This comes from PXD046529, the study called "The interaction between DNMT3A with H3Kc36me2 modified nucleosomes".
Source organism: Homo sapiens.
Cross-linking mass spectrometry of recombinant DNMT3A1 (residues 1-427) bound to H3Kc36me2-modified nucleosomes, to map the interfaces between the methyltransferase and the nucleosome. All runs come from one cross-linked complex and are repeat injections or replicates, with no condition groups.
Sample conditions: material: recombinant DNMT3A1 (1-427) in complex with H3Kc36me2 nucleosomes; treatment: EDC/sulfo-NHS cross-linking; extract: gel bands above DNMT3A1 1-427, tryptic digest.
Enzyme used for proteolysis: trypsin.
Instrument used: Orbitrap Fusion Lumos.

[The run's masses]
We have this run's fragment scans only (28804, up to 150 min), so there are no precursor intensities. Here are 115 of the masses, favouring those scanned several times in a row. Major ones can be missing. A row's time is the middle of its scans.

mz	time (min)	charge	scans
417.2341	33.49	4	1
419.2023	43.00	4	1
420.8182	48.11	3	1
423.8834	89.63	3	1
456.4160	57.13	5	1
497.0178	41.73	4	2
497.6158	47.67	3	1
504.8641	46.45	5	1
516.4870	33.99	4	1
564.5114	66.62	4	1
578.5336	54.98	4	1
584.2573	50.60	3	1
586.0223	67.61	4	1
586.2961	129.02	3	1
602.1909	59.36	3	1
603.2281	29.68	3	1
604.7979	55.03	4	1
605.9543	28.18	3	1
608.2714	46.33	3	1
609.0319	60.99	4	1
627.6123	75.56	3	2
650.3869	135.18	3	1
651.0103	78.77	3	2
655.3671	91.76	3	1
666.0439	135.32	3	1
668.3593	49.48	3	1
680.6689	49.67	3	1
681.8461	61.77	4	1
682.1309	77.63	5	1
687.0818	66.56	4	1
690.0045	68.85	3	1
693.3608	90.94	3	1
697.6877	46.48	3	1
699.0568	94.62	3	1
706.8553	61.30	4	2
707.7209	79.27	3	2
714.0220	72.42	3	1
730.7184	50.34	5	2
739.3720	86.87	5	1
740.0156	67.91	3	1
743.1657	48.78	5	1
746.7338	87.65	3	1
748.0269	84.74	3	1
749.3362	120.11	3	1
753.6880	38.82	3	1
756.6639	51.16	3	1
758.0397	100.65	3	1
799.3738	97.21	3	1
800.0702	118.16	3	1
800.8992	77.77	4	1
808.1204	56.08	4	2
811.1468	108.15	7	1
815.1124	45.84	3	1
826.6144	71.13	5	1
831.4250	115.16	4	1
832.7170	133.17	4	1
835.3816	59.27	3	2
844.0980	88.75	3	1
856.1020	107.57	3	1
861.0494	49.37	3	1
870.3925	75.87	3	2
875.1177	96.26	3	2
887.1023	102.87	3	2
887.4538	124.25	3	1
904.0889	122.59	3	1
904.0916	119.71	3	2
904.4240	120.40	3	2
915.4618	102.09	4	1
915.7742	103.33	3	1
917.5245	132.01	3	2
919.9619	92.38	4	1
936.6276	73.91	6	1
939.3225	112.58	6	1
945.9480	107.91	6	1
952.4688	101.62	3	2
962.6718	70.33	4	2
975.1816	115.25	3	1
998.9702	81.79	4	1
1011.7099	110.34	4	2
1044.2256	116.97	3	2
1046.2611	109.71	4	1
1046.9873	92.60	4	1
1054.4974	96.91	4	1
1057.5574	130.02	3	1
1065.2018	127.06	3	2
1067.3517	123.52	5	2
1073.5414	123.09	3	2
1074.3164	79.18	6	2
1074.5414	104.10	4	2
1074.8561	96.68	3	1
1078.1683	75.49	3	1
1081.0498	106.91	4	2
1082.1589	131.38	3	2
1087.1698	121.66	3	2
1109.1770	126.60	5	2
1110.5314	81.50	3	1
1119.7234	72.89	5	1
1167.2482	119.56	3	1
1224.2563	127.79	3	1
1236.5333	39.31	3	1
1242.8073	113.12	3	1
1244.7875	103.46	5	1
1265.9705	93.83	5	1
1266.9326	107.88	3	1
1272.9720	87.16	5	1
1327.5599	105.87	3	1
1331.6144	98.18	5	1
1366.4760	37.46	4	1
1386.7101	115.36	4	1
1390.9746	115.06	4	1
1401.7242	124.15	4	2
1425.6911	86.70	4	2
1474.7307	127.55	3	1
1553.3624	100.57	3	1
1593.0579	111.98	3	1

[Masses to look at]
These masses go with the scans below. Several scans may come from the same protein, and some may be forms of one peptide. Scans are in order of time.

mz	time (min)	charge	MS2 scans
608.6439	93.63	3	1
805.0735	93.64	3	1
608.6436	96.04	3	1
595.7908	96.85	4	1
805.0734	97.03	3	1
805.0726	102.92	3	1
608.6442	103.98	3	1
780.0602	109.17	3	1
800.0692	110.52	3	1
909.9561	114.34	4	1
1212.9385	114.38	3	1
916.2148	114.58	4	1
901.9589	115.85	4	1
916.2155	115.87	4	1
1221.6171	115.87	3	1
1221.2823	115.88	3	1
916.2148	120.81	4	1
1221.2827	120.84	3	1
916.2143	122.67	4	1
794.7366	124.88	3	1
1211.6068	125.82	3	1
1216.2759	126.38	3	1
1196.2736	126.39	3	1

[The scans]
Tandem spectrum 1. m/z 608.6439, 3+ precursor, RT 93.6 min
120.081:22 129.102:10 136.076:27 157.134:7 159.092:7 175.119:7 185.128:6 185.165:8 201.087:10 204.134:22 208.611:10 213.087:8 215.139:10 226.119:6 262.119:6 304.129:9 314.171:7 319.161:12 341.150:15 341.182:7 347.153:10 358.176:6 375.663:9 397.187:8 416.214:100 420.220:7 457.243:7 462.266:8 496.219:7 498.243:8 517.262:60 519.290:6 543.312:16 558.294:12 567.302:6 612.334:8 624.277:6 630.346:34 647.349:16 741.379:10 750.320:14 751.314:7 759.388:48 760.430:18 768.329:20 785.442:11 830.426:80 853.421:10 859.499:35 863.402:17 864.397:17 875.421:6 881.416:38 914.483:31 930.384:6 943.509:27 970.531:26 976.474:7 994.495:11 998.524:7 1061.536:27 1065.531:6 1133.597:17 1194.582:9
Candidates, best first:
  FGGYAQSGLLAEITPDK[+57.0215], 55%
  FGGYAQSGLLAEITPD[+57.0215]K, 15%
  other, 30%
The site of the modification is ambiguous.
What each peak is, taking the likeliest candidate:
120.081 Imm-F
136.076 Imm-Y
157.134 LA-CO internal
185.128 LA internal
201.087 AE internal
204.134 y(1)
208.611 y(3)++
213.087 PD internal
215.139 IT internal
262.119 b(3)
314.171 LAE internal
319.161 y(2)
416.214 y(3)
496.219 b(5)
517.262 y(4)
612.334 y(5)-H2O
624.277 b(6)
630.346 y(5)
741.379 y(6)-H2O
750.320 b(8)-H2O
759.388 y(6)
768.329 b(8)
830.426 y(7)
853.421 a(9)
863.402 b(9)-H2O
864.397 b(9)-NH3
881.416 b(9)
943.509 y(8)
994.495 b(10)
1065.531 b(11)
1194.582 b(12)

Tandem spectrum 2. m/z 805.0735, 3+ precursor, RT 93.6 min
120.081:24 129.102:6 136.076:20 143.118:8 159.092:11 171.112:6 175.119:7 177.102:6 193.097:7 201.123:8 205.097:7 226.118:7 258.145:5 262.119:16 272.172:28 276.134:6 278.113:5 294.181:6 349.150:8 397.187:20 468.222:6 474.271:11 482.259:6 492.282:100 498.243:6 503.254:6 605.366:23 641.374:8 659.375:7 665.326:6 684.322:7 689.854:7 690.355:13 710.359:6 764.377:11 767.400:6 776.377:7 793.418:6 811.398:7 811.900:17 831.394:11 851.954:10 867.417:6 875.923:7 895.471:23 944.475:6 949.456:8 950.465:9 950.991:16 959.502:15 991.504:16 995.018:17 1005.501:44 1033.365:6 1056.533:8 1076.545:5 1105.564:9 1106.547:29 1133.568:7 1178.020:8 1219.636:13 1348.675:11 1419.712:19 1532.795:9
Candidates, best first:
  FGGYAQSGLLAEITPDKAFQD[+57.0215]K, 60%
  FGGYAQSGLLAEITPDK[+57.0215]AFQDK, 5%
  other, 35%
The site of the modification is ambiguous.
What each peak is, taking the likeliest candidate:
120.081 Imm-F
129.102 y(1)-H2O
136.076 Imm-Y
143.118 GL-CO internal
171.112 GL internal
177.102 a(2)
205.097 b(2)
258.145 SGL internal
262.119 b(3)
276.134 FQ internal
278.113 GGY internal
349.150 GGYA internal
503.254 y(8)++
665.326 y(5)
710.359 y(12)++
793.418 y(6)
851.954 y(15)++
895.471 y(16)++
950.991 y(17)-NH3++
959.502 y(17)++
995.018 y(18)++
1005.501 y(8)
1076.545 y(19)++
1106.547 y(9)
1133.568 y(21)++
1219.636 y(10)
1348.675 y(11)
1419.712 y(12)
1532.795 y(13)

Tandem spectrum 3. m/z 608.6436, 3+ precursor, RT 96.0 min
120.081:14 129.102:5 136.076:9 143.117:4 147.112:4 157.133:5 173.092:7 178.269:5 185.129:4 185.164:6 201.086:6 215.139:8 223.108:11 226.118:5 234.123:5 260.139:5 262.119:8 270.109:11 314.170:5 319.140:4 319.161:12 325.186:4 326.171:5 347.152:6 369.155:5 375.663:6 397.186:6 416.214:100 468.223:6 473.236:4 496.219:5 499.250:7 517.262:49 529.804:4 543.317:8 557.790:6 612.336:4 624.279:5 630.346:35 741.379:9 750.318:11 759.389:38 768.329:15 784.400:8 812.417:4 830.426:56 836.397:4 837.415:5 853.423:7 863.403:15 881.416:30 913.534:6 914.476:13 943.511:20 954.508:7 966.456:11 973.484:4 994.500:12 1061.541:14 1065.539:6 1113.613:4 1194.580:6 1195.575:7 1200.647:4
Candidates, best first:
  FGGYAQSGLLAEITPD[+57.0215]K, 90%
What each peak is:
120.081 Imm-F
129.102 y(1)-H2O
136.076 Imm-Y
147.112 y(1)
157.133 LA-CO internal
173.092 AE-CO internal
185.129 LA internal
201.086 AE internal
215.139 IT internal
234.123 a(3)
262.119 b(3)
270.109 PD[+57.0215] internal
314.170 LAE internal
319.161 y(2)
416.214 y(3)
468.223 a(5)
496.219 b(5)
499.250 y(4)-H2O
517.262 y(4)
612.336 y(5)-H2O
624.279 b(6)
630.346 y(5)
741.379 y(6)-H2O
750.318 b(8)-H2O
759.389 y(6)
768.329 b(8)
812.417 y(7)-H2O
830.426 y(7)
853.423 a(9)
863.403 b(9)-H2O
881.416 b(9)
943.511 y(8)
994.500 b(10)
1065.539 b(11)
1113.613 y(10)
1194.580 b(12)
1195.575 b(12) M+1
1200.647 y(11)

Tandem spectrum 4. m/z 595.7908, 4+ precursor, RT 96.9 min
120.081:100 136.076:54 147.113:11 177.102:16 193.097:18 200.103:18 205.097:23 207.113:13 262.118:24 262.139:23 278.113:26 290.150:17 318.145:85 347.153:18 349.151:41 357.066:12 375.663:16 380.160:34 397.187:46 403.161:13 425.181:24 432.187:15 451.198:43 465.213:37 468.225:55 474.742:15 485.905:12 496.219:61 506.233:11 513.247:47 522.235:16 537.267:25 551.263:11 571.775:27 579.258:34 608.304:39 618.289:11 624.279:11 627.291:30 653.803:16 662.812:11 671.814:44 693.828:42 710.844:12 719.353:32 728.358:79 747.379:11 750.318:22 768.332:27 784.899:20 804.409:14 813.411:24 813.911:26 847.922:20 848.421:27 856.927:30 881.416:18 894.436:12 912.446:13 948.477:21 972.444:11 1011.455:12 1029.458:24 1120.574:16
Relative to scan 3, this peptide measures about 556.23 Da heavier. Shared peaks include scan 3's b(3), b(5), b(6), b(8), b(9) and y(1).
Candidates, best first:
  FGGYAQSGLLAEITPDKAFQDK with an aluminium ion in place of three protons (+23.958 Da); the site is not settled, 90%
What each peak is:
120.081 Imm-F
136.076 Imm-Y
147.113 y(1)
177.102 a(2)
205.097 b(2)
262.118 b(3)
262.139 y(2)
278.113 GGY internal
349.151 GGYA internal
397.187 a(4)
425.181 b(4)
468.225 a(5)
474.742 y(8)++
496.219 b(5)
537.267 y(4)
608.304 y(5)
624.279 b(6)
693.828 y(12)++
750.318 b(8)-H2O
768.332 b(8)
881.416 b(9)
948.477 y(8)

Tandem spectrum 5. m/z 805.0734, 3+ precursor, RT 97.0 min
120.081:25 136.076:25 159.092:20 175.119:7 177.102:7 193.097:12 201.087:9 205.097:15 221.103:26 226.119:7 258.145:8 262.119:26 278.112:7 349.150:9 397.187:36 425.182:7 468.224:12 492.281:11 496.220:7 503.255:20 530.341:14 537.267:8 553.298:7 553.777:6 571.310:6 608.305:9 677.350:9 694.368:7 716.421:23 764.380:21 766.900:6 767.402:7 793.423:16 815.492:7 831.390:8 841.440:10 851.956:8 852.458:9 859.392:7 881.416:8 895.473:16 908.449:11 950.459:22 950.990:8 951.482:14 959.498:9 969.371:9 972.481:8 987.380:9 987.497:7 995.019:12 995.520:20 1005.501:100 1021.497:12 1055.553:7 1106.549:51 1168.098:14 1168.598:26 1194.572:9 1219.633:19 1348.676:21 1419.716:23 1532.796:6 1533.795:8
Against scan 4, this peptide measures about 33.06 Da heavier. Recurring here: scan 4's b(2), b(3), b(4), b(5), b(9), y(4) and y(5).
Candidates, best first:
  FGGYAQSGLLAEITPDK[+57.0215]AFQDK, 90%
What each peak is:
120.081 Imm-F
136.076 Imm-Y
177.102 a(2)
201.087 AE internal
205.097 b(2)
258.145 SGL internal
262.119 b(3)
278.112 GGY internal
349.150 GGYA internal
397.187 a(4)
425.182 b(4)
468.224 a(5)
496.220 b(5)
503.255 y(8)++
537.267 y(4)
553.777 y(9)++
608.305 y(5)
766.900 y(13)++
767.402 y(13)++ M+1
793.423 y(6)
851.956 y(15)++
852.458 y(15)++ M+1
881.416 b(9)
895.473 y(16)++
908.449 y(7)
950.990 y(17)-NH3++
959.498 y(17)++
987.497 y(8)-H2O
995.019 y(18)++
995.520 y(18)++ M+1
1005.501 y(8)
1106.549 y(9)
1194.572 b(12)
1219.633 y(10)
1348.676 y(11)
1419.716 y(12)
1532.796 y(13)
1533.795 y(13) M+1

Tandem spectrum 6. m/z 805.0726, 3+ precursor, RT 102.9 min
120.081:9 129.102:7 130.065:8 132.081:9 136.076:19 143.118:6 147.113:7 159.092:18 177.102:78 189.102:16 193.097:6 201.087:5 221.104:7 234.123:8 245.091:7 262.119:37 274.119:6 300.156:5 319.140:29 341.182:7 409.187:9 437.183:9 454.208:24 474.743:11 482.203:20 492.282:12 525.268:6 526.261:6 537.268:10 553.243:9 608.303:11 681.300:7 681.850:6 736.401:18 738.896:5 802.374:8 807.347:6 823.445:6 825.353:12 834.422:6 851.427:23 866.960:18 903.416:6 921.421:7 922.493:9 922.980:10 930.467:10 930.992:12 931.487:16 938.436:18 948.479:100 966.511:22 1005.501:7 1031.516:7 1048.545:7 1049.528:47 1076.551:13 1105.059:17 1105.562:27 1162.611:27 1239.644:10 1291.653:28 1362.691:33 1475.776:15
Relative to scan 4, the neutral mass is about 33.06 Da heavier. Recurring here: scan 4's y(1), y(4), y(5), y(8) and y(8)++.
Candidates, best first:
  [+57.0215]-FGGYAQSGLLAEITPDKAFQDK, 85%
  other, 15%
What each peak is:
120.081 Imm-F
129.102 y(1)-H2O
136.076 Imm-Y
147.113 y(1)
177.102 a(1)
201.087 AE internal
234.123 a(2)
262.119 b(2)
319.140 b(3)
341.182 PDK internal
454.208 a(4)
474.743 y(8)++
482.203 b(4)
525.268 y(9)++
537.268 y(4)
553.243 b(5)
608.303 y(5)
681.300 b(6)
681.850 y(12)++
736.401 y(6)
807.347 b(8)-H2O
823.445 y(15)++
825.353 b(8)
851.427 y(7)
866.960 y(16)++
930.467 y(8)-H2O
930.992 y(17)++
931.487 y(17)++ M+1
938.436 b(9)
948.479 y(8)
966.511 y(18)++
1031.516 y(9)-H2O
1049.528 y(9)
1105.059 y(21)++
1105.562 y(21)++ M+1
1162.611 y(10)
1291.653 y(11)
1362.691 y(12)
1475.776 y(13)

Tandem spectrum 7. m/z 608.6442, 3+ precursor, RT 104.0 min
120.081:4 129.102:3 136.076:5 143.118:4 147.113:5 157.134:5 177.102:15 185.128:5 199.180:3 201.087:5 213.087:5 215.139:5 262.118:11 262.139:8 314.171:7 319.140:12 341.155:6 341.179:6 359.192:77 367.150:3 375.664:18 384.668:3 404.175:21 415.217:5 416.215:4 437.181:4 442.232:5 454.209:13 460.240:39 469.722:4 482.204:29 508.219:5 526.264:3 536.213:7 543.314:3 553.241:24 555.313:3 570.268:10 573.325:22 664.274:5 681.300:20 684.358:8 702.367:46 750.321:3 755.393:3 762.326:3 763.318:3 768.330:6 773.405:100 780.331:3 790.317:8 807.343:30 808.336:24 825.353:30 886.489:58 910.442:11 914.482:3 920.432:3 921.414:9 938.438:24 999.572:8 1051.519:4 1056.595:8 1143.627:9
Against scan 6, this peptide measures about 589.29 Da lighter. Shared peaks include scan 6's b(2), b(3), b(4), b(5), b(6), b(8), b(9) and y(1). Shifted by that mass: scan 6's y(7) to 262.139 (y(2) here), y(8) to 359.192 (y(3) here), y(9) to 460.240 (y(4) here), y(10) to 573.325 (y(5) here), y(11) to 702.367 (y(6) here).
Candidates, best first:
  [+57.0215]-FGGYAQSGLLAEITPDK, 60%
  other, 40%
What each peak is:
120.081 Imm-F
129.102 y(1)-H2O
136.076 Imm-Y
147.113 y(1)
157.134 LA-CO internal
177.102 a(1)
185.128 LA internal
201.087 AE internal
213.087 PD internal
215.139 IT internal
262.118 b(2)
262.139 y(2)
314.171 LAE internal
319.140 b(3)
341.179 y(3)-H2O
359.192 y(3)
415.217 AEIT internal
442.232 y(4)-H2O
454.209 a(4)
460.240 y(4)
482.204 b(4)
553.241 b(5)
555.313 y(5)-H2O
573.325 y(5)
664.274 b(6)-NH3
681.300 b(6)
684.358 y(6)-H2O
702.367 y(6)
750.321 b(7)-H2O
755.393 y(7)-H2O
768.330 b(7)
773.405 y(7)
807.343 b(8)-H2O
825.353 b(8)
886.489 y(8)
910.442 a(9)
920.432 b(9)-H2O
921.414 b(9)-NH3
938.438 b(9)
999.572 y(9)
1051.519 b(10)
1056.595 y(10)
1143.627 y(11)

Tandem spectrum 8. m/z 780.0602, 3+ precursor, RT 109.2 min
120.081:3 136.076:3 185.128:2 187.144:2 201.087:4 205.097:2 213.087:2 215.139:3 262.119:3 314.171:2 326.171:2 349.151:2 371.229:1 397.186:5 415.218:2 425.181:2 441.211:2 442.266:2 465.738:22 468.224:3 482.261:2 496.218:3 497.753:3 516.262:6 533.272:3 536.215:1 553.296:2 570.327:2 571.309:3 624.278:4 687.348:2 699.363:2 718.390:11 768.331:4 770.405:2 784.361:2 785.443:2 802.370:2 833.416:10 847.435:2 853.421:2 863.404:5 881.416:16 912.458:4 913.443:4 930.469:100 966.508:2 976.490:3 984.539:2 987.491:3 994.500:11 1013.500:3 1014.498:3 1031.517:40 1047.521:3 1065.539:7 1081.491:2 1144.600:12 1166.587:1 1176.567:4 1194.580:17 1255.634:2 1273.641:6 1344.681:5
Candidates, best first: unknown

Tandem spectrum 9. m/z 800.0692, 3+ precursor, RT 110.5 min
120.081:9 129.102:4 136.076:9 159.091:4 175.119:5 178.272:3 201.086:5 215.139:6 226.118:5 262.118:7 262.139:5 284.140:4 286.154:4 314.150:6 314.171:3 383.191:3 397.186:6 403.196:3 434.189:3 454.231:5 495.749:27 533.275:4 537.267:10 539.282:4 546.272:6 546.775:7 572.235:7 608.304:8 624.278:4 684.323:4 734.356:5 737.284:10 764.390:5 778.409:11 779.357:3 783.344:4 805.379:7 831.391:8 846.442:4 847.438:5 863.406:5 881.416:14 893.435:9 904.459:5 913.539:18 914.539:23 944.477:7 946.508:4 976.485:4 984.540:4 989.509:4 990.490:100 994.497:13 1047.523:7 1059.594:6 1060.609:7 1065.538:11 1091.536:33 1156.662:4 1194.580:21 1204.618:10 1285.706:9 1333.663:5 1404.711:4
Against scan 5, this peptide measures about 15.01 Da lighter. Recurring here: scan 5's b(3), b(9), b(12), y(4) and y(5). Moved by the same mass, divided by the ion's charge: that scan's y(6) to 778.409, y(7) to 893.435, y(8) to 990.490, y(8)++ to 495.749, y(9) to 1091.536.
Candidates, best first:
  FGGYAQSGLLAEITPDK[+42.0106]AFQDK, 90%
What each peak is:
120.081 Imm-F
129.102 y(1)-H2O
136.076 Imm-Y
201.086 AE internal
215.139 IT internal
262.118 b(3)
262.139 y(2)
314.171 LAE internal
383.191 PDK[+42.0106] internal
454.231 PDK[+42.0106]A internal
495.749 y(8)++
537.267 y(4)
546.272 y(9)++
546.775 y(9)++ M+1
608.304 y(5)
624.278 b(6)
778.409 y(6)
863.406 b(9)-H2O
881.416 b(9)
893.435 y(7)
976.485 b(10)-H2O
990.490 y(8)
994.497 b(10)
1047.523 b(11)-H2O
1065.538 b(11)
1091.536 y(9)
1194.580 b(12)
1204.618 y(10)
1333.663 y(11)
1404.711 y(12)

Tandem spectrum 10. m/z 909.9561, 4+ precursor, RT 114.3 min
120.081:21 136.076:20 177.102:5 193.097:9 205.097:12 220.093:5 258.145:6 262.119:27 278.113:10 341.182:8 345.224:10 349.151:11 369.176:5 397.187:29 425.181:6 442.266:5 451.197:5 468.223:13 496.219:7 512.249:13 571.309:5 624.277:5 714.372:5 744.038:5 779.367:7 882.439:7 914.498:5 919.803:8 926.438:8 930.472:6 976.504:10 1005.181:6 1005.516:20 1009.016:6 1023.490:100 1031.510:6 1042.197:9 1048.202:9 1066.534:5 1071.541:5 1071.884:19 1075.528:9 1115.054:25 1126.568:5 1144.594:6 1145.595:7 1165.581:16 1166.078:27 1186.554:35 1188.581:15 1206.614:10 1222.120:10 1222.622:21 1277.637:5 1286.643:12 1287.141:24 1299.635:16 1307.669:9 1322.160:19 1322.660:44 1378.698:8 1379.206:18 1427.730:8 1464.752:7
Compared with scan 5, this peptide measures about 1223.60 Da heavier. Recurring here: scan 5's b(2), b(3), b(4) and b(5). Shifted by that mass, divided by the ion's charge: that scan's y(8)++ to 1115.054 (y(18)++ here), y(9)++ to 1165.581 (y(19)++ here), y(13)++ to 1378.698 (y(23)++ here).
Candidates, best first:
  FGGYAQSGLLAEITPDKAFQDKLYPFTW[+31.9898]DAVR, 85%
  other, 15%
What each peak is:
120.081 Imm-F
136.076 Imm-Y
177.102 a(2)
205.097 b(2)
258.145 SGL internal
262.119 b(3)
278.113 GGY internal
341.182 PDK internal
345.224 y(3)
349.151 GGYA internal
397.187 a(4)
425.181 b(4)
468.223 a(5)
496.219 b(5)
512.249 y(8)++
624.277 b(6)
714.372 y(11)++
779.367 y(6)
926.438 y(7)
1005.181 y(26)+++
1005.516 y(26)+++ M+1
1009.016 y(16)++
1023.490 y(8)
1066.534 y(17)++
1071.541 y(28)+++
1071.884 y(28)+++ M+1
1115.054 y(18)++
1165.581 y(19)++
1166.078 y(19)++ M+1
1186.554 y(9)
1222.120 y(20)++
1222.622 y(20)++ M+1
1277.637 y(21)-H2O++
1286.643 y(21)++
1287.141 y(21)++ M+1
1299.635 y(10)
1307.669 b(13)
1322.160 y(22)++
1322.660 y(22)++ M+1
1378.698 y(23)++
1379.206 y(23)++ M+1
1427.730 y(11)

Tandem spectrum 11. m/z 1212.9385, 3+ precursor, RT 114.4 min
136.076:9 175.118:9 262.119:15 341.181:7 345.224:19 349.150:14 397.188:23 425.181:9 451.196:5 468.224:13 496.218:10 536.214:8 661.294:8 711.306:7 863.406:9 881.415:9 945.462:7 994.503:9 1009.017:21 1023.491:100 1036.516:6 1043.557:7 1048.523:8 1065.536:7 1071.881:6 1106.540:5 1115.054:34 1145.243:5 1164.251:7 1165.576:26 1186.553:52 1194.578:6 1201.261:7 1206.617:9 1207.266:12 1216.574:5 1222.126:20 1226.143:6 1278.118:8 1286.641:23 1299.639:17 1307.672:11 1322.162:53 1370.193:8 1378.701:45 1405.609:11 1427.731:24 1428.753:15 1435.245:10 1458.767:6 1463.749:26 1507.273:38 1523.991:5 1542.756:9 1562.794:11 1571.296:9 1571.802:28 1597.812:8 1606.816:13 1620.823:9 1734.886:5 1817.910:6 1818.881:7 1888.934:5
The same neutral mass as scan 10, at another charge and at about the same time. The peaks in common include scan 10's y(11), y(16)++, y(18)++, y(19)++, y(20)++, y(21)++, y(22)++ and y(23)++.
Candidates, best first:
  FGGYAQSGLLAEITPDKAFQDKLYPFTW[+31.9898]DAVR, 85%
  other, 15%
What each peak is:
136.076 Imm-Y
175.118 y(1)
262.119 b(3)
341.181 PDK internal
345.224 y(3)
349.150 GGYA internal
397.188 a(4)
425.181 b(4)
468.224 a(5)
496.218 b(5)
661.294 y(5)-NH3
711.306 b(7)
863.406 b(9)-H2O
881.415 b(9)
994.503 b(10)
1009.017 y(16)++
1023.491 y(8)
1048.523 b(11)-NH3
1065.536 b(11)
1106.540 y(18)-NH3++
1115.054 y(18)++
1165.576 y(19)++
1186.553 y(9)
1194.578 b(12)
1207.266 p-NH3+++
1222.126 y(20)++
1226.143 b(23)++
1278.118 y(21)-NH3++
1286.641 y(21)++
1299.639 y(10)
1307.672 b(13)
1322.162 y(22)++
1370.193 y(23)-NH3++
1378.701 y(23)++
1427.731 y(11)
1435.245 y(24)++
1463.749 y(25)++
1507.273 y(26)++
1542.756 y(12)
1562.794 y(27)-NH3++
1571.296 y(27)++
1571.802 y(27)++ M+1
1597.812 y(28)-H2O++
1606.816 y(28)++
1888.934 y(15)

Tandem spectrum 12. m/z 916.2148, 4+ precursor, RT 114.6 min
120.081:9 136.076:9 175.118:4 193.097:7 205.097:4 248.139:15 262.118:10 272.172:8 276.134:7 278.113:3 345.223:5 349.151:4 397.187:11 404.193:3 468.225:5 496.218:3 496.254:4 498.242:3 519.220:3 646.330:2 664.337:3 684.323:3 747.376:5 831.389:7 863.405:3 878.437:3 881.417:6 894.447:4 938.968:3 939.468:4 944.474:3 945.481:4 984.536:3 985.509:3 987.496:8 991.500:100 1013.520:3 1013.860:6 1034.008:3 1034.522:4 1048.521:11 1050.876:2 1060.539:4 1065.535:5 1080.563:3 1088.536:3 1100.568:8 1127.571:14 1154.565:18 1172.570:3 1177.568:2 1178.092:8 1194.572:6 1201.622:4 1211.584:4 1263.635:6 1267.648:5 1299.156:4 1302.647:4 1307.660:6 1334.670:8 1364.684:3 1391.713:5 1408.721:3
Candidates, best first:
  FGGYAQSGLLAEITPDK[+57.0215]AFQDKLYPFTWDAVR, 35%
  FGGYAQSGLLAEITPDKAFQDK[+57.0215]LYPFTWDAVR, 20%
  FGGYAQSGLLAEITPD[+57.0215]KAFQDKLYPFTWDAVR, 10%
  FGGYAQSGLLAEITPDKAFQD[+57.0215]KLYPFTWDAVR, 5%
  other, 30%
The site of the modification is ambiguous.
What each peak is, taking the likeliest candidate:
120.081 Imm-F
136.076 Imm-Y
175.118 y(1)
205.097 b(2)
248.139 FQ-CO internal
262.118 b(3)
276.134 FQ internal
278.113 GGY internal
345.223 y(3)
349.151 GGYA internal
468.225 a(5)
496.218 b(5)
496.254 y(8)++
646.330 y(5)
747.376 y(6)
863.405 b(9)-H2O
881.417 b(9)
894.447 y(7)
938.968 b(18)++
939.468 b(18)++ M+1
991.500 y(8)
1013.520 y(26)+++
1013.860 y(26)+++ M+1
1065.535 b(11)
1127.571 y(18)++
1154.565 y(9)
1178.092 y(19)++
1194.572 b(12)
1267.648 y(10)
1299.156 y(21)++
1307.660 b(13)
1334.670 y(22)++
1408.721 b(14)

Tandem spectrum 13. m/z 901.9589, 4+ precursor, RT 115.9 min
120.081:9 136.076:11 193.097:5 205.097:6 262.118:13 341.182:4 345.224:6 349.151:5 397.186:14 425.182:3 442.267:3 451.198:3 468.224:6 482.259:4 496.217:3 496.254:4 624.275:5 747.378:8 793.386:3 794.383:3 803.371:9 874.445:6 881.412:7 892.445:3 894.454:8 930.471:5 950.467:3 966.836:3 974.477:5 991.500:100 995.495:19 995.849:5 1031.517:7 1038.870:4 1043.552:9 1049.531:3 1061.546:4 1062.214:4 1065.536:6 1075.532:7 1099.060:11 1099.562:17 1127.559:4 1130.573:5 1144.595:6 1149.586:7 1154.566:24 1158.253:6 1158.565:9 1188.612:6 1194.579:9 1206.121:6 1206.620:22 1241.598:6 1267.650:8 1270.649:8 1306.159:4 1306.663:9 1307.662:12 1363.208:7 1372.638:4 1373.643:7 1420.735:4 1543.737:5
Relative to scan 11, this peptide measures about 31.99 Da lighter. Recurring here: scan 11's b(3), b(4), b(5), b(9), b(11), b(12), b(13) and y(3). Moved by the same mass, divided by the ion's charge: scan 11's y(8) to 991.500, y(9) to 1154.566, y(10) to 1267.650, y(18)++ to 1099.060, y(19)++ to 1149.586.
Candidates, best first:
  FGGYAQSGLLAEITPDKAFQDKLYPFTWDAVR, 99%
What each peak is:
120.081 Imm-F
136.076 Imm-Y
205.097 b(2)
262.118 b(3)
341.182 PDK internal
345.224 y(3)
349.151 GGYA internal
397.186 a(4)
425.182 b(4)
468.224 a(5)
496.217 b(5)
496.254 y(8)++
624.275 b(6)
747.378 y(6)
881.412 b(9)
894.454 y(7)
974.477 y(8)-NH3
991.500 y(8)
1065.536 b(11)
1099.060 y(18)++
1099.562 y(18)++ M+1
1149.586 y(19)++
1154.566 y(9)
1194.579 b(12)
1206.121 y(20)++
1267.650 y(10)
1270.649 y(21)++
1306.159 y(22)++
1306.663 y(22)++ M+1
1307.662 b(13)
1420.735 b(26)-H2O++

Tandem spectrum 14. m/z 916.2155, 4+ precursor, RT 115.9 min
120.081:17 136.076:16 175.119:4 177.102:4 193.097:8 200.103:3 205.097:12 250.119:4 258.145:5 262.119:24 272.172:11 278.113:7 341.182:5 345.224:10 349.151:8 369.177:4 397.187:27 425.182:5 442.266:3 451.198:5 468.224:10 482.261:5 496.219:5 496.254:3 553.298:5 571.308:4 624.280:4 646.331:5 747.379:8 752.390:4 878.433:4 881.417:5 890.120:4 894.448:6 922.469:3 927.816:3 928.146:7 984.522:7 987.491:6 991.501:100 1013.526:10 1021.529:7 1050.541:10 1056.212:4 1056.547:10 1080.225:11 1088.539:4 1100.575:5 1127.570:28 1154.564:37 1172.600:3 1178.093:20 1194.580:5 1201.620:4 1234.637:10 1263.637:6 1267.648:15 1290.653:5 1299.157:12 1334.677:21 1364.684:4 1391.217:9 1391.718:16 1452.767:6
Compared with scan 13, this peptide measures about 57.03 Da heavier. Recurring here: scan 13's b(12), y(3), y(6), y(7), y(8), y(8)++, y(9) and y(10). Moved by the same mass, divided by the ion's charge: that scan's y(18)++ to 1127.570, y(19)++ to 1178.093, y(20)++ to 1234.637, y(21)++ to 1299.157, y(22)++ to 1334.677.
Candidates, best first:
  FGGYAQSGLLAEITPDKAFQDK[+57.0215]LYPFTWDAVR, 75%
  FGGYAQSGLLAEITPDK[+57.0215]AFQDKLYPFTWDAVR, 10%
  other, 15%
The site of the modification is ambiguous.
What each peak is, taking the likeliest candidate:
120.081 Imm-F
136.076 Imm-Y
175.119 y(1)
177.102 a(2)
200.103 AQ internal
205.097 b(2)
258.145 SGL internal
262.119 b(3)
278.113 GGY internal
341.182 PDK internal
345.224 y(3)
349.151 GGYA internal
397.187 a(4)
425.182 b(4)
468.224 a(5)
496.219 b(5)
496.254 y(8)++
624.280 b(6)
646.331 y(5)
747.379 y(6)
881.417 b(9)
890.120 y(22)+++
894.448 y(7)
927.816 y(23)+++
928.146 y(23)+++ M+1
984.522 y(25)+++
991.501 y(8)
1013.526 y(26)+++
1021.529 y(16)++
1056.212 y(27)+++
1056.547 y(27)+++ M+1
1127.570 y(18)++
1154.564 y(9)
1178.093 y(19)++
1194.580 b(12)
1234.637 y(20)++
1267.648 y(10)
1299.157 y(21)++
1334.677 y(22)++
1391.217 y(23)++
1391.718 y(23)++ M+1
1452.767 y(11)

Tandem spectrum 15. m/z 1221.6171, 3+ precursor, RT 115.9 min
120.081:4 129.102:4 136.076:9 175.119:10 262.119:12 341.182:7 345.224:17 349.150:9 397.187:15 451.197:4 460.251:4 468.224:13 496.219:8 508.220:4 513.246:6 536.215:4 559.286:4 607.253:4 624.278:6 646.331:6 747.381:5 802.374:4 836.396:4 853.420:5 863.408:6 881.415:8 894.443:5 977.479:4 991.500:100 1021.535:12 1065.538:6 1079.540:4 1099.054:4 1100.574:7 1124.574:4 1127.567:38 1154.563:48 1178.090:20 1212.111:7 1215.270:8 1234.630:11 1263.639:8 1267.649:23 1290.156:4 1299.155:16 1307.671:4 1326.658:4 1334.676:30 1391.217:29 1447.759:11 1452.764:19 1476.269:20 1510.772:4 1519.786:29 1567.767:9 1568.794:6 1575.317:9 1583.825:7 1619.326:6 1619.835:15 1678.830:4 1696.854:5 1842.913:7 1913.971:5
Candidates, best first:
  FGGYAQSGLLAEITPDKAFQDK[+58.0055]LYPFTWDAVR, 40%
  FGGYAQSGLLAEITPDK[+58.0055]AFQDKLYPFTWDAVR, 20%
  other, 40%
The site of the modification is ambiguous.
What each peak is, taking the likeliest candidate:
120.081 Imm-F
136.076 Imm-Y
175.119 y(1)
262.119 b(3)
341.182 PDK internal
345.224 y(3)
349.150 GGYA internal
460.251 y(4)
468.224 a(5)
496.219 b(5)
559.286 PDKAF internal
607.253 b(6)-NH3
624.278 b(6)
646.331 y(5)
747.381 y(6)
853.420 a(9)
863.408 b(9)-H2O
881.415 b(9)
894.443 y(7)
977.479 b(10)-NH3
991.500 y(8)
1065.538 b(11)
1079.540 y(17)++
1154.563 y(9)
1267.649 y(10)
1307.671 b(13)
1326.658 y(22)-NH3++
1619.835 y(28)++
1678.830 y(13)-H2O

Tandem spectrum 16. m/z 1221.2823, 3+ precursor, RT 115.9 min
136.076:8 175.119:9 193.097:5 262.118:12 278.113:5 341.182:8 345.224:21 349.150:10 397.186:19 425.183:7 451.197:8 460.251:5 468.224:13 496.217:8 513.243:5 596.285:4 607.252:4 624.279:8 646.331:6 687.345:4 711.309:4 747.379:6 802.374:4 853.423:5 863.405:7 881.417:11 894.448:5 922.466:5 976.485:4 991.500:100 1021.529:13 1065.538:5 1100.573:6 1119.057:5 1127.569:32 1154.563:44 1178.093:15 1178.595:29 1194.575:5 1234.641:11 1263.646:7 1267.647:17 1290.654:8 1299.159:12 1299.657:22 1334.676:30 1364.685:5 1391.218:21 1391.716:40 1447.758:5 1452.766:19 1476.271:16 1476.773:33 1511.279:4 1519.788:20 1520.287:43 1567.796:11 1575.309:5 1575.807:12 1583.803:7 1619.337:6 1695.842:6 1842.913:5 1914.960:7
Against scan 13, this peptide measures about 57.02 Da heavier. The peaks in common include that scan's b(11), b(12), y(3), y(6), y(7), y(8), y(9) and y(10). Moved by the same mass, divided by the ion's charge: scan 13's y(18)++ to 1127.569, y(19)++ to 1178.093, y(20)++ to 1234.641, y(21)++ to 1299.159, y(22)++ to 1334.676.
Candidates, best first:
  FGGYAQSGLLAEITPDKAFQDK[+57.0215]LYPFTWDAVR, 90%
What each peak is:
136.076 Imm-Y
175.119 y(1)
262.118 b(3)
278.113 GGY internal
341.182 PDK internal
345.224 y(3)
349.150 GGYA internal
397.186 a(4)
425.183 b(4)
460.251 y(4)
468.224 a(5)
496.217 b(5)
596.285 a(6)
607.252 b(6)-NH3
624.279 b(6)
646.331 y(5)
687.345 PDKAFQ internal
711.309 b(7)
747.379 y(6)
853.423 a(9)
863.405 b(9)-H2O
881.417 b(9)
894.448 y(7)
976.485 b(10)-H2O
991.500 y(8)
1021.529 y(16)++
1065.538 b(11)
1119.057 y(18)-NH3++
1127.569 y(18)++
1154.563 y(9)
1178.093 y(19)++
1178.595 y(19)++ M+1
1194.575 b(12)
1234.641 y(20)++
1267.647 y(10)
1299.159 y(21)++
1299.657 y(21)++ M+1
1334.676 y(22)++
1391.218 y(23)++
1391.716 y(23)++ M+1
1447.758 y(24)++
1452.766 y(11)
1476.271 y(25)++
1476.773 y(25)++ M+1
1511.279 y(26)-NH3++
1519.788 y(26)++
1520.287 y(26)++ M+1
1567.796 y(12)
1575.309 y(27)-NH3++
1575.807 y(27)-NH3++ M+1
1583.803 y(27)++
1619.337 y(28)++
1695.842 y(13)
1842.913 y(14)

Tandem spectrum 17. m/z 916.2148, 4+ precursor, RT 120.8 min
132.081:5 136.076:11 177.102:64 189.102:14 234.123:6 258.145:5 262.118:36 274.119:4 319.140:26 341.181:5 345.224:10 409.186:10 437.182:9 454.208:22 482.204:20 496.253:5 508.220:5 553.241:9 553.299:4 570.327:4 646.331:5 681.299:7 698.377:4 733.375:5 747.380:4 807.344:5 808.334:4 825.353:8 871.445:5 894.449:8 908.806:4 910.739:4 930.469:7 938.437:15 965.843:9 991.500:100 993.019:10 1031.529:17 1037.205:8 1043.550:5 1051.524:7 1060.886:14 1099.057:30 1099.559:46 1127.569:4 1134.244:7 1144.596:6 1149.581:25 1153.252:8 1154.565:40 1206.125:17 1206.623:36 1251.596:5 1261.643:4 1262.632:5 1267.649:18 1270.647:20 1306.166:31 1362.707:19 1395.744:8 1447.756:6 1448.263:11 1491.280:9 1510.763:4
Same neutral mass as scan 16, in a different charge state, but 5 min later. A modification may sit on another residue here, which would move the fragments between the two sites. Shared peaks include scan 16's y(3), y(5), y(6), y(7), y(8), y(9) and y(10).
Candidates, best first:
  [+57.0215]-FGGYAQSGLLAEITPDKAFQDKLYPFTWDAVR, 85%
  other, 15%
What each peak is:
136.076 Imm-Y
177.102 a(1)
234.123 a(2)
258.145 SGL internal
262.118 b(2)
319.140 b(3)
341.181 PDK internal
345.224 y(3)
454.208 a(4)
482.204 b(4)
496.253 y(8)++
553.241 b(5)
646.331 y(5)
681.299 b(6)
698.377 y(11)++
747.380 y(6)
807.344 b(8)-H2O
808.334 b(8)-NH3
825.353 b(8)
894.449 y(7)
908.806 y(23)+++
930.469 b(18)-NH3++
938.437 b(9)
991.500 y(8)
993.019 y(16)++
1037.205 y(27)+++
1051.524 b(10)
1060.886 y(28)+++
1099.057 y(18)++
1099.559 y(18)++ M+1
1134.244 y(30)+++
1149.581 y(19)++
1153.252 y(31)+++
1154.565 y(9)
1206.125 y(20)++
1206.623 y(20)++ M+1
1251.596 b(12)
1261.643 y(21)-H2O++
1267.649 y(10)
1270.647 y(21)++
1306.166 y(22)++
1362.707 y(23)++
1395.744 y(11)
1447.756 y(25)++
1448.263 y(25)++ M+1
1491.280 y(26)++
1510.763 y(12)

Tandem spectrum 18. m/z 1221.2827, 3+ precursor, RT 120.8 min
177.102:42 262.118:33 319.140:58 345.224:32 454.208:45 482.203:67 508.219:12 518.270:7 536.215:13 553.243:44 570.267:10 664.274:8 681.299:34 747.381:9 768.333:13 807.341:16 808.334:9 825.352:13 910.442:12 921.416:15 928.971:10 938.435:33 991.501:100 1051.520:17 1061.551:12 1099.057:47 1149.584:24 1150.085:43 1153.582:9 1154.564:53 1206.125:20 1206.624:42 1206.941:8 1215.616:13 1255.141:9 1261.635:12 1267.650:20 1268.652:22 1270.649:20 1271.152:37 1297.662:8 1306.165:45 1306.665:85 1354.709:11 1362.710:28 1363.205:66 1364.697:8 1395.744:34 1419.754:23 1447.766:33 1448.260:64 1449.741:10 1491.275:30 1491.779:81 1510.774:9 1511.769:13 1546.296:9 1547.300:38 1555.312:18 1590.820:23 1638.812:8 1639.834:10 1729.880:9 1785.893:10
The same precursor as scan 16, but 5 min later. A modification may sit on another residue here, which would move the fragments between the two sites. Recurring here: scan 16's y(3), y(6), y(8), y(9) and y(10).
Candidates, best first:
  [+57.0215]-FGGYAQSGLLAEITPDKAFQDKLYPFTWDAVR, 70%
  other, 30%
What each peak is:
177.102 a(1)
262.118 b(2)
319.140 b(3)
345.224 y(3)
454.208 a(4)
482.203 b(4)
553.243 b(5)
664.274 b(6)-NH3
681.299 b(6)
747.381 y(6)
768.333 b(7)
807.341 b(8)-H2O
808.334 b(8)-NH3
825.352 b(8)
910.442 a(9)
921.416 b(9)-NH3
928.971 y(15)++
938.435 b(9)
991.501 y(8)
1051.520 b(10)
1099.057 y(18)++
1149.584 y(19)++
1150.085 y(19)++ M+1
1154.564 y(9)
1206.125 y(20)++
1206.624 y(20)++ M+1
1215.616 p-NH3+++
1261.635 y(21)-H2O++
1267.650 y(10)
1268.652 y(10) M+1
1270.649 y(21)++
1271.152 y(21)++ M+1
1297.662 y(22)-NH3++
1306.165 y(22)++
1306.665 y(22)++ M+1
1362.710 y(23)++
1363.205 y(23)++ M+1
1364.697 b(13)
1395.744 y(11)
1447.766 y(25)++
1448.260 y(25)++ M+1
1449.741 b(26)-NH3++
1491.275 y(26)++
1491.779 y(26)++ M+1
1510.774 y(12)
1511.769 y(12) M+1
1546.296 y(27)-H2O++
1555.312 y(27)++
1590.820 y(28)++
1638.812 y(13)
1785.893 y(14)

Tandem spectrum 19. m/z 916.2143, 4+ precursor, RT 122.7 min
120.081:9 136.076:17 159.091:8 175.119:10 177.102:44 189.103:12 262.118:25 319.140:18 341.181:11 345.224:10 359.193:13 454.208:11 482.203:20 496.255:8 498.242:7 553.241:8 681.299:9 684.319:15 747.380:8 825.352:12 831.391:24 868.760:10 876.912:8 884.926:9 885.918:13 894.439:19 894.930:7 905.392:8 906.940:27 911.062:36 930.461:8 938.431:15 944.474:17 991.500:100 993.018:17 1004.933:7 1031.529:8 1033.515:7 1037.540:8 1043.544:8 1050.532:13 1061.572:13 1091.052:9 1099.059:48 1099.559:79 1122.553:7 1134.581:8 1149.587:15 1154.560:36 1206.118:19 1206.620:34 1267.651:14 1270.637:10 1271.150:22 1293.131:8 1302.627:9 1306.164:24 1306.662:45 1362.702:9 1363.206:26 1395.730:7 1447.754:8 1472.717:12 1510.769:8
The same precursor as scan 17, but 2 min later. The peaks in common include scan 17's y(16)++, y(18)++, y(19)++, y(20)++, y(21)++, y(22)++, y(23)++ and y(25)++.
Candidates, best first:
  [+57.0215]-FGGYAQSGLLAEITPDKAFQDKLYPFTWDAVR, 70%
  other, 30%
What each peak is:
120.081 Imm-F
136.076 Imm-Y
159.091 Imm-W
175.119 y(1)
177.102 a(1)
262.118 b(2)
319.140 b(3)
341.181 PDK internal
345.224 y(3)
454.208 a(4)
482.203 b(4)
496.255 y(8)++
553.241 b(5)
681.299 b(6)
747.380 y(6)
825.352 b(8)
894.439 y(7)
930.461 b(18)-NH3++
938.431 b(9)
991.500 y(8)
993.018 y(16)++
1033.515 b(10)-H2O
1050.532 y(17)++
1099.059 y(18)++
1099.559 y(18)++ M+1
1122.553 b(11)
1149.587 y(19)++
1154.560 y(9)
1206.118 y(20)++
1206.620 y(20)++ M+1
1267.651 y(10)
1270.637 y(21)++
1306.164 y(22)++
1306.662 y(22)++ M+1
1362.702 y(23)++
1363.206 y(23)++ M+1
1395.730 y(11)
1447.754 y(25)++
1510.769 y(12)

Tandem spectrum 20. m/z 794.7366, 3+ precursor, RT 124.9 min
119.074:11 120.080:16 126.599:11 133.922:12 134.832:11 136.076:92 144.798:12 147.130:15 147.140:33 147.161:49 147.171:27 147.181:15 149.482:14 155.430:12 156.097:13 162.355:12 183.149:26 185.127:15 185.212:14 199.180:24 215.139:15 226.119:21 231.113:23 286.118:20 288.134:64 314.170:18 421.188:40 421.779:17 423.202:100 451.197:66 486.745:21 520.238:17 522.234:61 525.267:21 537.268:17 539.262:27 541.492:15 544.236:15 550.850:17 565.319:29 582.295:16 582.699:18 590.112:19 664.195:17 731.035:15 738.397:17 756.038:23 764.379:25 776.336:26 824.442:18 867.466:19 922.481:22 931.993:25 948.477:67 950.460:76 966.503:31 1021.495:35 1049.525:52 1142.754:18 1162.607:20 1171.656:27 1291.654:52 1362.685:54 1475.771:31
Compared with scan 6, this peptide measures about 31.01 Da lighter. The peaks in common include that scan's y(8), y(9), y(9)++, y(10), y(11), y(12), y(13) and y(18)++. Shifted by that mass: scan 6's b(2) to 231.113, b(3) to 288.134, b(4) to 451.197, b(5) to 522.234.
Candidates, best first:
  [+26.0157]-FGGYAQSGLLAEITPDKAFQDK, 90%
What each peak is:
120.080 Imm-F
136.076 Imm-Y
185.127 LA internal
215.139 IT internal
231.113 b(2)
288.134 b(3)
314.170 LAE internal
423.202 a(4)
451.197 b(4)
520.238 y(4)-NH3
522.234 b(5)
525.267 y(9)++
537.268 y(4)
738.397 y(13)++
776.336 b(8)-H2O
922.481 y(17)-NH3++
948.477 y(8)
966.503 y(18)++
1049.525 y(9)
1162.607 y(10)
1291.654 y(11)
1362.685 y(12)
1475.771 y(13)

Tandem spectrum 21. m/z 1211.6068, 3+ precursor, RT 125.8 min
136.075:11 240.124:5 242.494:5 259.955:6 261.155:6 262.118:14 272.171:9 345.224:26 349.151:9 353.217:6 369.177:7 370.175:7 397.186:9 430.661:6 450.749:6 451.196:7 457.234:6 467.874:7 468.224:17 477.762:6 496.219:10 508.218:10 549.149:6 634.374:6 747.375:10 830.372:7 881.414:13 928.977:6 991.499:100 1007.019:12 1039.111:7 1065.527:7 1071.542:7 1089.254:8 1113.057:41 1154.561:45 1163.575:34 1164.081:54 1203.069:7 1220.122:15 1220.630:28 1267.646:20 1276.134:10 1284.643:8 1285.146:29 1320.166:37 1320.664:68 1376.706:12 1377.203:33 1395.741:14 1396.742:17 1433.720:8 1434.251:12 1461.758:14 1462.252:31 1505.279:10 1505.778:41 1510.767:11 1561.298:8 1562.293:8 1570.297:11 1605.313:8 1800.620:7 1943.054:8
Against scan 13, the neutral mass is about 27.99 Da heavier. Recurring here: that scan's b(5), b(9), b(11), y(3), y(6), y(8), y(9) and y(10). Moved by the same mass, divided by the ion's charge: that scan's y(18)++ to 1113.057, y(19)++ to 1163.575, y(20)++ to 1220.122, y(21)++ to 1284.643, y(22)++ to 1320.166.
Candidates, best first:
  FGGYAQSGLLAEITPDK[+27.9949]AFQDKLYPFTWDAVR, 85%
  other, 15%
What each peak is:
136.075 Imm-Y
262.118 b(3)
345.224 y(3)
349.151 GGYA internal
369.177 PDK[+27.9949] internal
468.224 a(5)
496.219 b(5)
747.375 y(6)
881.414 b(9)
928.977 y(15)++
991.499 y(8)
1007.019 y(16)++
1065.527 b(11)
1113.057 y(18)++
1154.561 y(9)
1163.575 y(19)++
1164.081 y(19)++ M+1
1220.122 y(20)++
1220.630 y(20)++ M+1
1267.646 y(10)
1276.134 y(21)-NH3++
1284.643 y(21)++
1320.166 y(22)++
1320.664 y(22)++ M+1
1376.706 y(23)++
1377.203 y(23)++ M+1
1395.741 y(11)
1396.742 y(11) M+1
1461.758 y(25)++
1462.252 y(25)++ M+1
1505.279 y(26)++
1505.778 b(15)
1510.767 y(12)

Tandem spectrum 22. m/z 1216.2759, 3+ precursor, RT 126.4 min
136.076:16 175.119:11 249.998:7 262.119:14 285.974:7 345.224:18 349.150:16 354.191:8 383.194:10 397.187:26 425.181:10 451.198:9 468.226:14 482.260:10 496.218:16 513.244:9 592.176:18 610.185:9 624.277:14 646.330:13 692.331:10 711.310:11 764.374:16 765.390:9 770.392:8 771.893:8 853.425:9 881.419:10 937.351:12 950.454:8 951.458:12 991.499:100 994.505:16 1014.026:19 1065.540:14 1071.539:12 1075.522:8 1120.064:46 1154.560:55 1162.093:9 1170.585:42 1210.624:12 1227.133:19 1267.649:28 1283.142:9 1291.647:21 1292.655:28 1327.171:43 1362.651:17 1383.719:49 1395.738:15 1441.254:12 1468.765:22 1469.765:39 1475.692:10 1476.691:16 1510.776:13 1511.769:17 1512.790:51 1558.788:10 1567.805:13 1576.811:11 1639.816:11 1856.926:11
Compared with scan 16, this peptide measures about 15.02 Da lighter. The peaks in common include scan 16's b(9), b(11), y(1), y(3), y(5), y(8), y(9) and y(10). Shifted by that mass, divided by the ion's charge: scan 16's y(16)++ to 1014.026, y(18)++ to 1120.064, y(19)++ to 1170.585, y(20)++ to 1227.133, y(21)++ to 1291.647.
Candidates, best first:
  FGGYAQSGLLAEITPDK[+42.0106]AFQDKLYPFTWDAVR, 90%
What each peak is:
136.076 Imm-Y
175.119 y(1)
262.119 b(3)
345.224 y(3)
349.150 GGYA internal
383.194 PDK[+42.0106] internal
397.187 a(4)
425.181 b(4)
468.226 a(5)
496.218 b(5)
624.277 b(6)
646.330 y(5)
711.310 b(7)
853.425 a(9)
881.419 b(9)
991.499 y(8)
994.505 b(10)
1014.026 y(16)++
1065.540 b(11)
1071.539 y(17)++
1120.064 y(18)++
1154.560 y(9)
1170.585 y(19)++
1227.133 y(20)++
1267.649 y(10)
1283.142 y(21)-NH3++
1291.647 y(21)++
1327.171 y(22)++
1383.719 y(23)++
1395.738 y(11)
1468.765 y(25)++
1510.776 y(12)
1511.769 y(12) M+1
1567.805 y(27)-NH3++
1856.926 y(15)

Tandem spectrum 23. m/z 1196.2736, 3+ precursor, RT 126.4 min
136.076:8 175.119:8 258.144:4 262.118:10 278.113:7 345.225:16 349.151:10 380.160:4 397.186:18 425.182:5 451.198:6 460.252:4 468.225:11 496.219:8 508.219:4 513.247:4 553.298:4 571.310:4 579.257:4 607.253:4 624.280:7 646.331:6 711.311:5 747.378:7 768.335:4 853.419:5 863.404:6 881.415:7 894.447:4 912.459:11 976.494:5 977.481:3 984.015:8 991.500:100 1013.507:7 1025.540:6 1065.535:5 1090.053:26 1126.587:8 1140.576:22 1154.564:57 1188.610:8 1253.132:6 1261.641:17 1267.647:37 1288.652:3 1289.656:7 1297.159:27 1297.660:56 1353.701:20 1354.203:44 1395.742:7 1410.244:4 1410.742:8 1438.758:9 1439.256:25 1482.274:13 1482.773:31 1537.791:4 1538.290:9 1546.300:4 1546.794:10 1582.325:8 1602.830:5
Compared with scan 13, the neutral mass is about 18.01 Da lighter. Shared peaks include scan 13's b(9), b(11), y(3), y(6), y(7), y(8), y(9) and y(10). Shifted by that mass, divided by the ion's charge: scan 13's y(18)++ to 1090.053, y(19)++ to 1140.576, y(21)++ to 1261.641, y(22)++ to 1297.159.
Candidates, best first:
  FGGYAQSGLLAEITPDKAFQD[-18.0106]KLYPFTWDAVR, 80%
  other, 20%
What each peak is:
136.076 Imm-Y
175.119 y(1)
258.144 SGL internal
262.118 b(3)
278.113 GGY internal
345.225 y(3)
349.151 GGYA internal
397.186 a(4)
425.182 b(4)
460.252 y(4)
468.225 a(5)
496.219 b(5)
607.253 b(6)-NH3
624.280 b(6)
646.331 y(5)
711.311 b(7)
747.378 y(6)
768.335 b(8)
853.419 a(9)
863.404 b(9)-H2O
881.415 b(9)
894.447 y(7)
976.494 b(10)-H2O
977.481 b(10)-NH3
991.500 y(8)
1065.535 b(11)
1090.053 y(18)++
1140.576 y(19)++
1154.564 y(9)
1188.610 y(20)-NH3++
1253.132 y(21)-NH3++
1261.641 y(21)++
1267.647 y(10)
1288.652 y(22)-NH3++
1289.656 b(13)-H2O
1297.159 y(22)++
1297.660 y(22)++ M+1
1353.701 y(23)++
1354.203 y(23)++ M+1
1395.742 y(11)
1410.244 y(24)++
1410.742 y(24)++ M+1
1438.758 y(25)++
1439.256 y(25)++ M+1
1482.274 y(26)++
1482.773 y(26)++ M+1
1537.791 y(27)-NH3++
1538.290 y(27)-NH3++ M+1
1546.300 y(27)++
1546.794 y(27)++ M+1

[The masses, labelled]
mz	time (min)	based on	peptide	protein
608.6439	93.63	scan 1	FGGYAQSGLLAEITPDK[+57.0215] (uncertain)	malE, if the peptide is right
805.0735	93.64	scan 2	FGGYAQSGLLAEITPDKAFQD[+57.0215]K (uncertain)	malE, if the peptide is right
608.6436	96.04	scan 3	FGGYAQSGLLAEITPD[+57.0215]K	malE
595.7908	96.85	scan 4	FGGYAQSGLLAEITPDKAFQDK plus an aluminium ion in place of three protons (+23.958 Da), site not determined	malE
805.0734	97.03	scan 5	FGGYAQSGLLAEITPDK[+57.0215]AFQDK	malE
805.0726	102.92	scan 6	[+57.0215]-FGGYAQSGLLAEITPDKAFQDK	malE
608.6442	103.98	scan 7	[+57.0215]-FGGYAQSGLLAEITPDK (uncertain)	malE, if the peptide is right
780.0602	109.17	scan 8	unknown	-
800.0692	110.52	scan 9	FGGYAQSGLLAEITPDK[+42.0106]AFQDK	malE
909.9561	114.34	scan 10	FGGYAQSGLLAEITPDKAFQDKLYPFTW[+31.9898]DAVR	malE
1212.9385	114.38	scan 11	FGGYAQSGLLAEITPDKAFQDKLYPFTW[+31.9898]DAVR	malE
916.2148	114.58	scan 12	FGGYAQSGLLAEITPDK[+57.0215]AFQDKLYPFTWDAVR (only a guess)	malE, if the peptide is right
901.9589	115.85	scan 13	FGGYAQSGLLAEITPDKAFQDKLYPFTWDAVR	malE
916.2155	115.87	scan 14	FGGYAQSGLLAEITPDKAFQDK[+57.0215]LYPFTWDAVR (site uncertain)	malE
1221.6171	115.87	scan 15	FGGYAQSGLLAEITPDKAFQDK[+58.0055]LYPFTWDAVR (only a guess)	malE, if the peptide is right
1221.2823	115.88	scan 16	FGGYAQSGLLAEITPDKAFQDK[+57.0215]LYPFTWDAVR	malE
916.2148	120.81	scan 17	[+57.0215]-FGGYAQSGLLAEITPDKAFQDKLYPFTWDAVR	malE
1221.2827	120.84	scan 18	[+57.0215]-FGGYAQSGLLAEITPDKAFQDKLYPFTWDAVR (uncertain)	malE, if the peptide is right
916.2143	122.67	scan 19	[+57.0215]-FGGYAQSGLLAEITPDKAFQDKLYPFTWDAVR (uncertain)	malE, if the peptide is right
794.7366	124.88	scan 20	[+26.0157]-FGGYAQSGLLAEITPDKAFQDK	malE
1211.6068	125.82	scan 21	FGGYAQSGLLAEITPDK[+27.9949]AFQDKLYPFTWDAVR	malE
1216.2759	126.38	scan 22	FGGYAQSGLLAEITPDK[+42.0106]AFQDKLYPFTWDAVR	malE
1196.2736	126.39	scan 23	FGGYAQSGLLAEITPDKAFQD[-18.0106]KLYPFTWDAVR (uncertain)	malE, if the peptide is right

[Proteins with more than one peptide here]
- Scans 3, 4, 5, 6, 9, 10, 11, 13, 14, 16, 17, 20, 21 and 22: 3 peptides of Maltose/maltodextrin-binding periplasmic protein (malE, P0AEX9, Escherichia coli). These scans cover residues 93-124 of its 396 residues. Scans 1, 2, 7, 12, 15, 18, 19 and 23 may belong here too.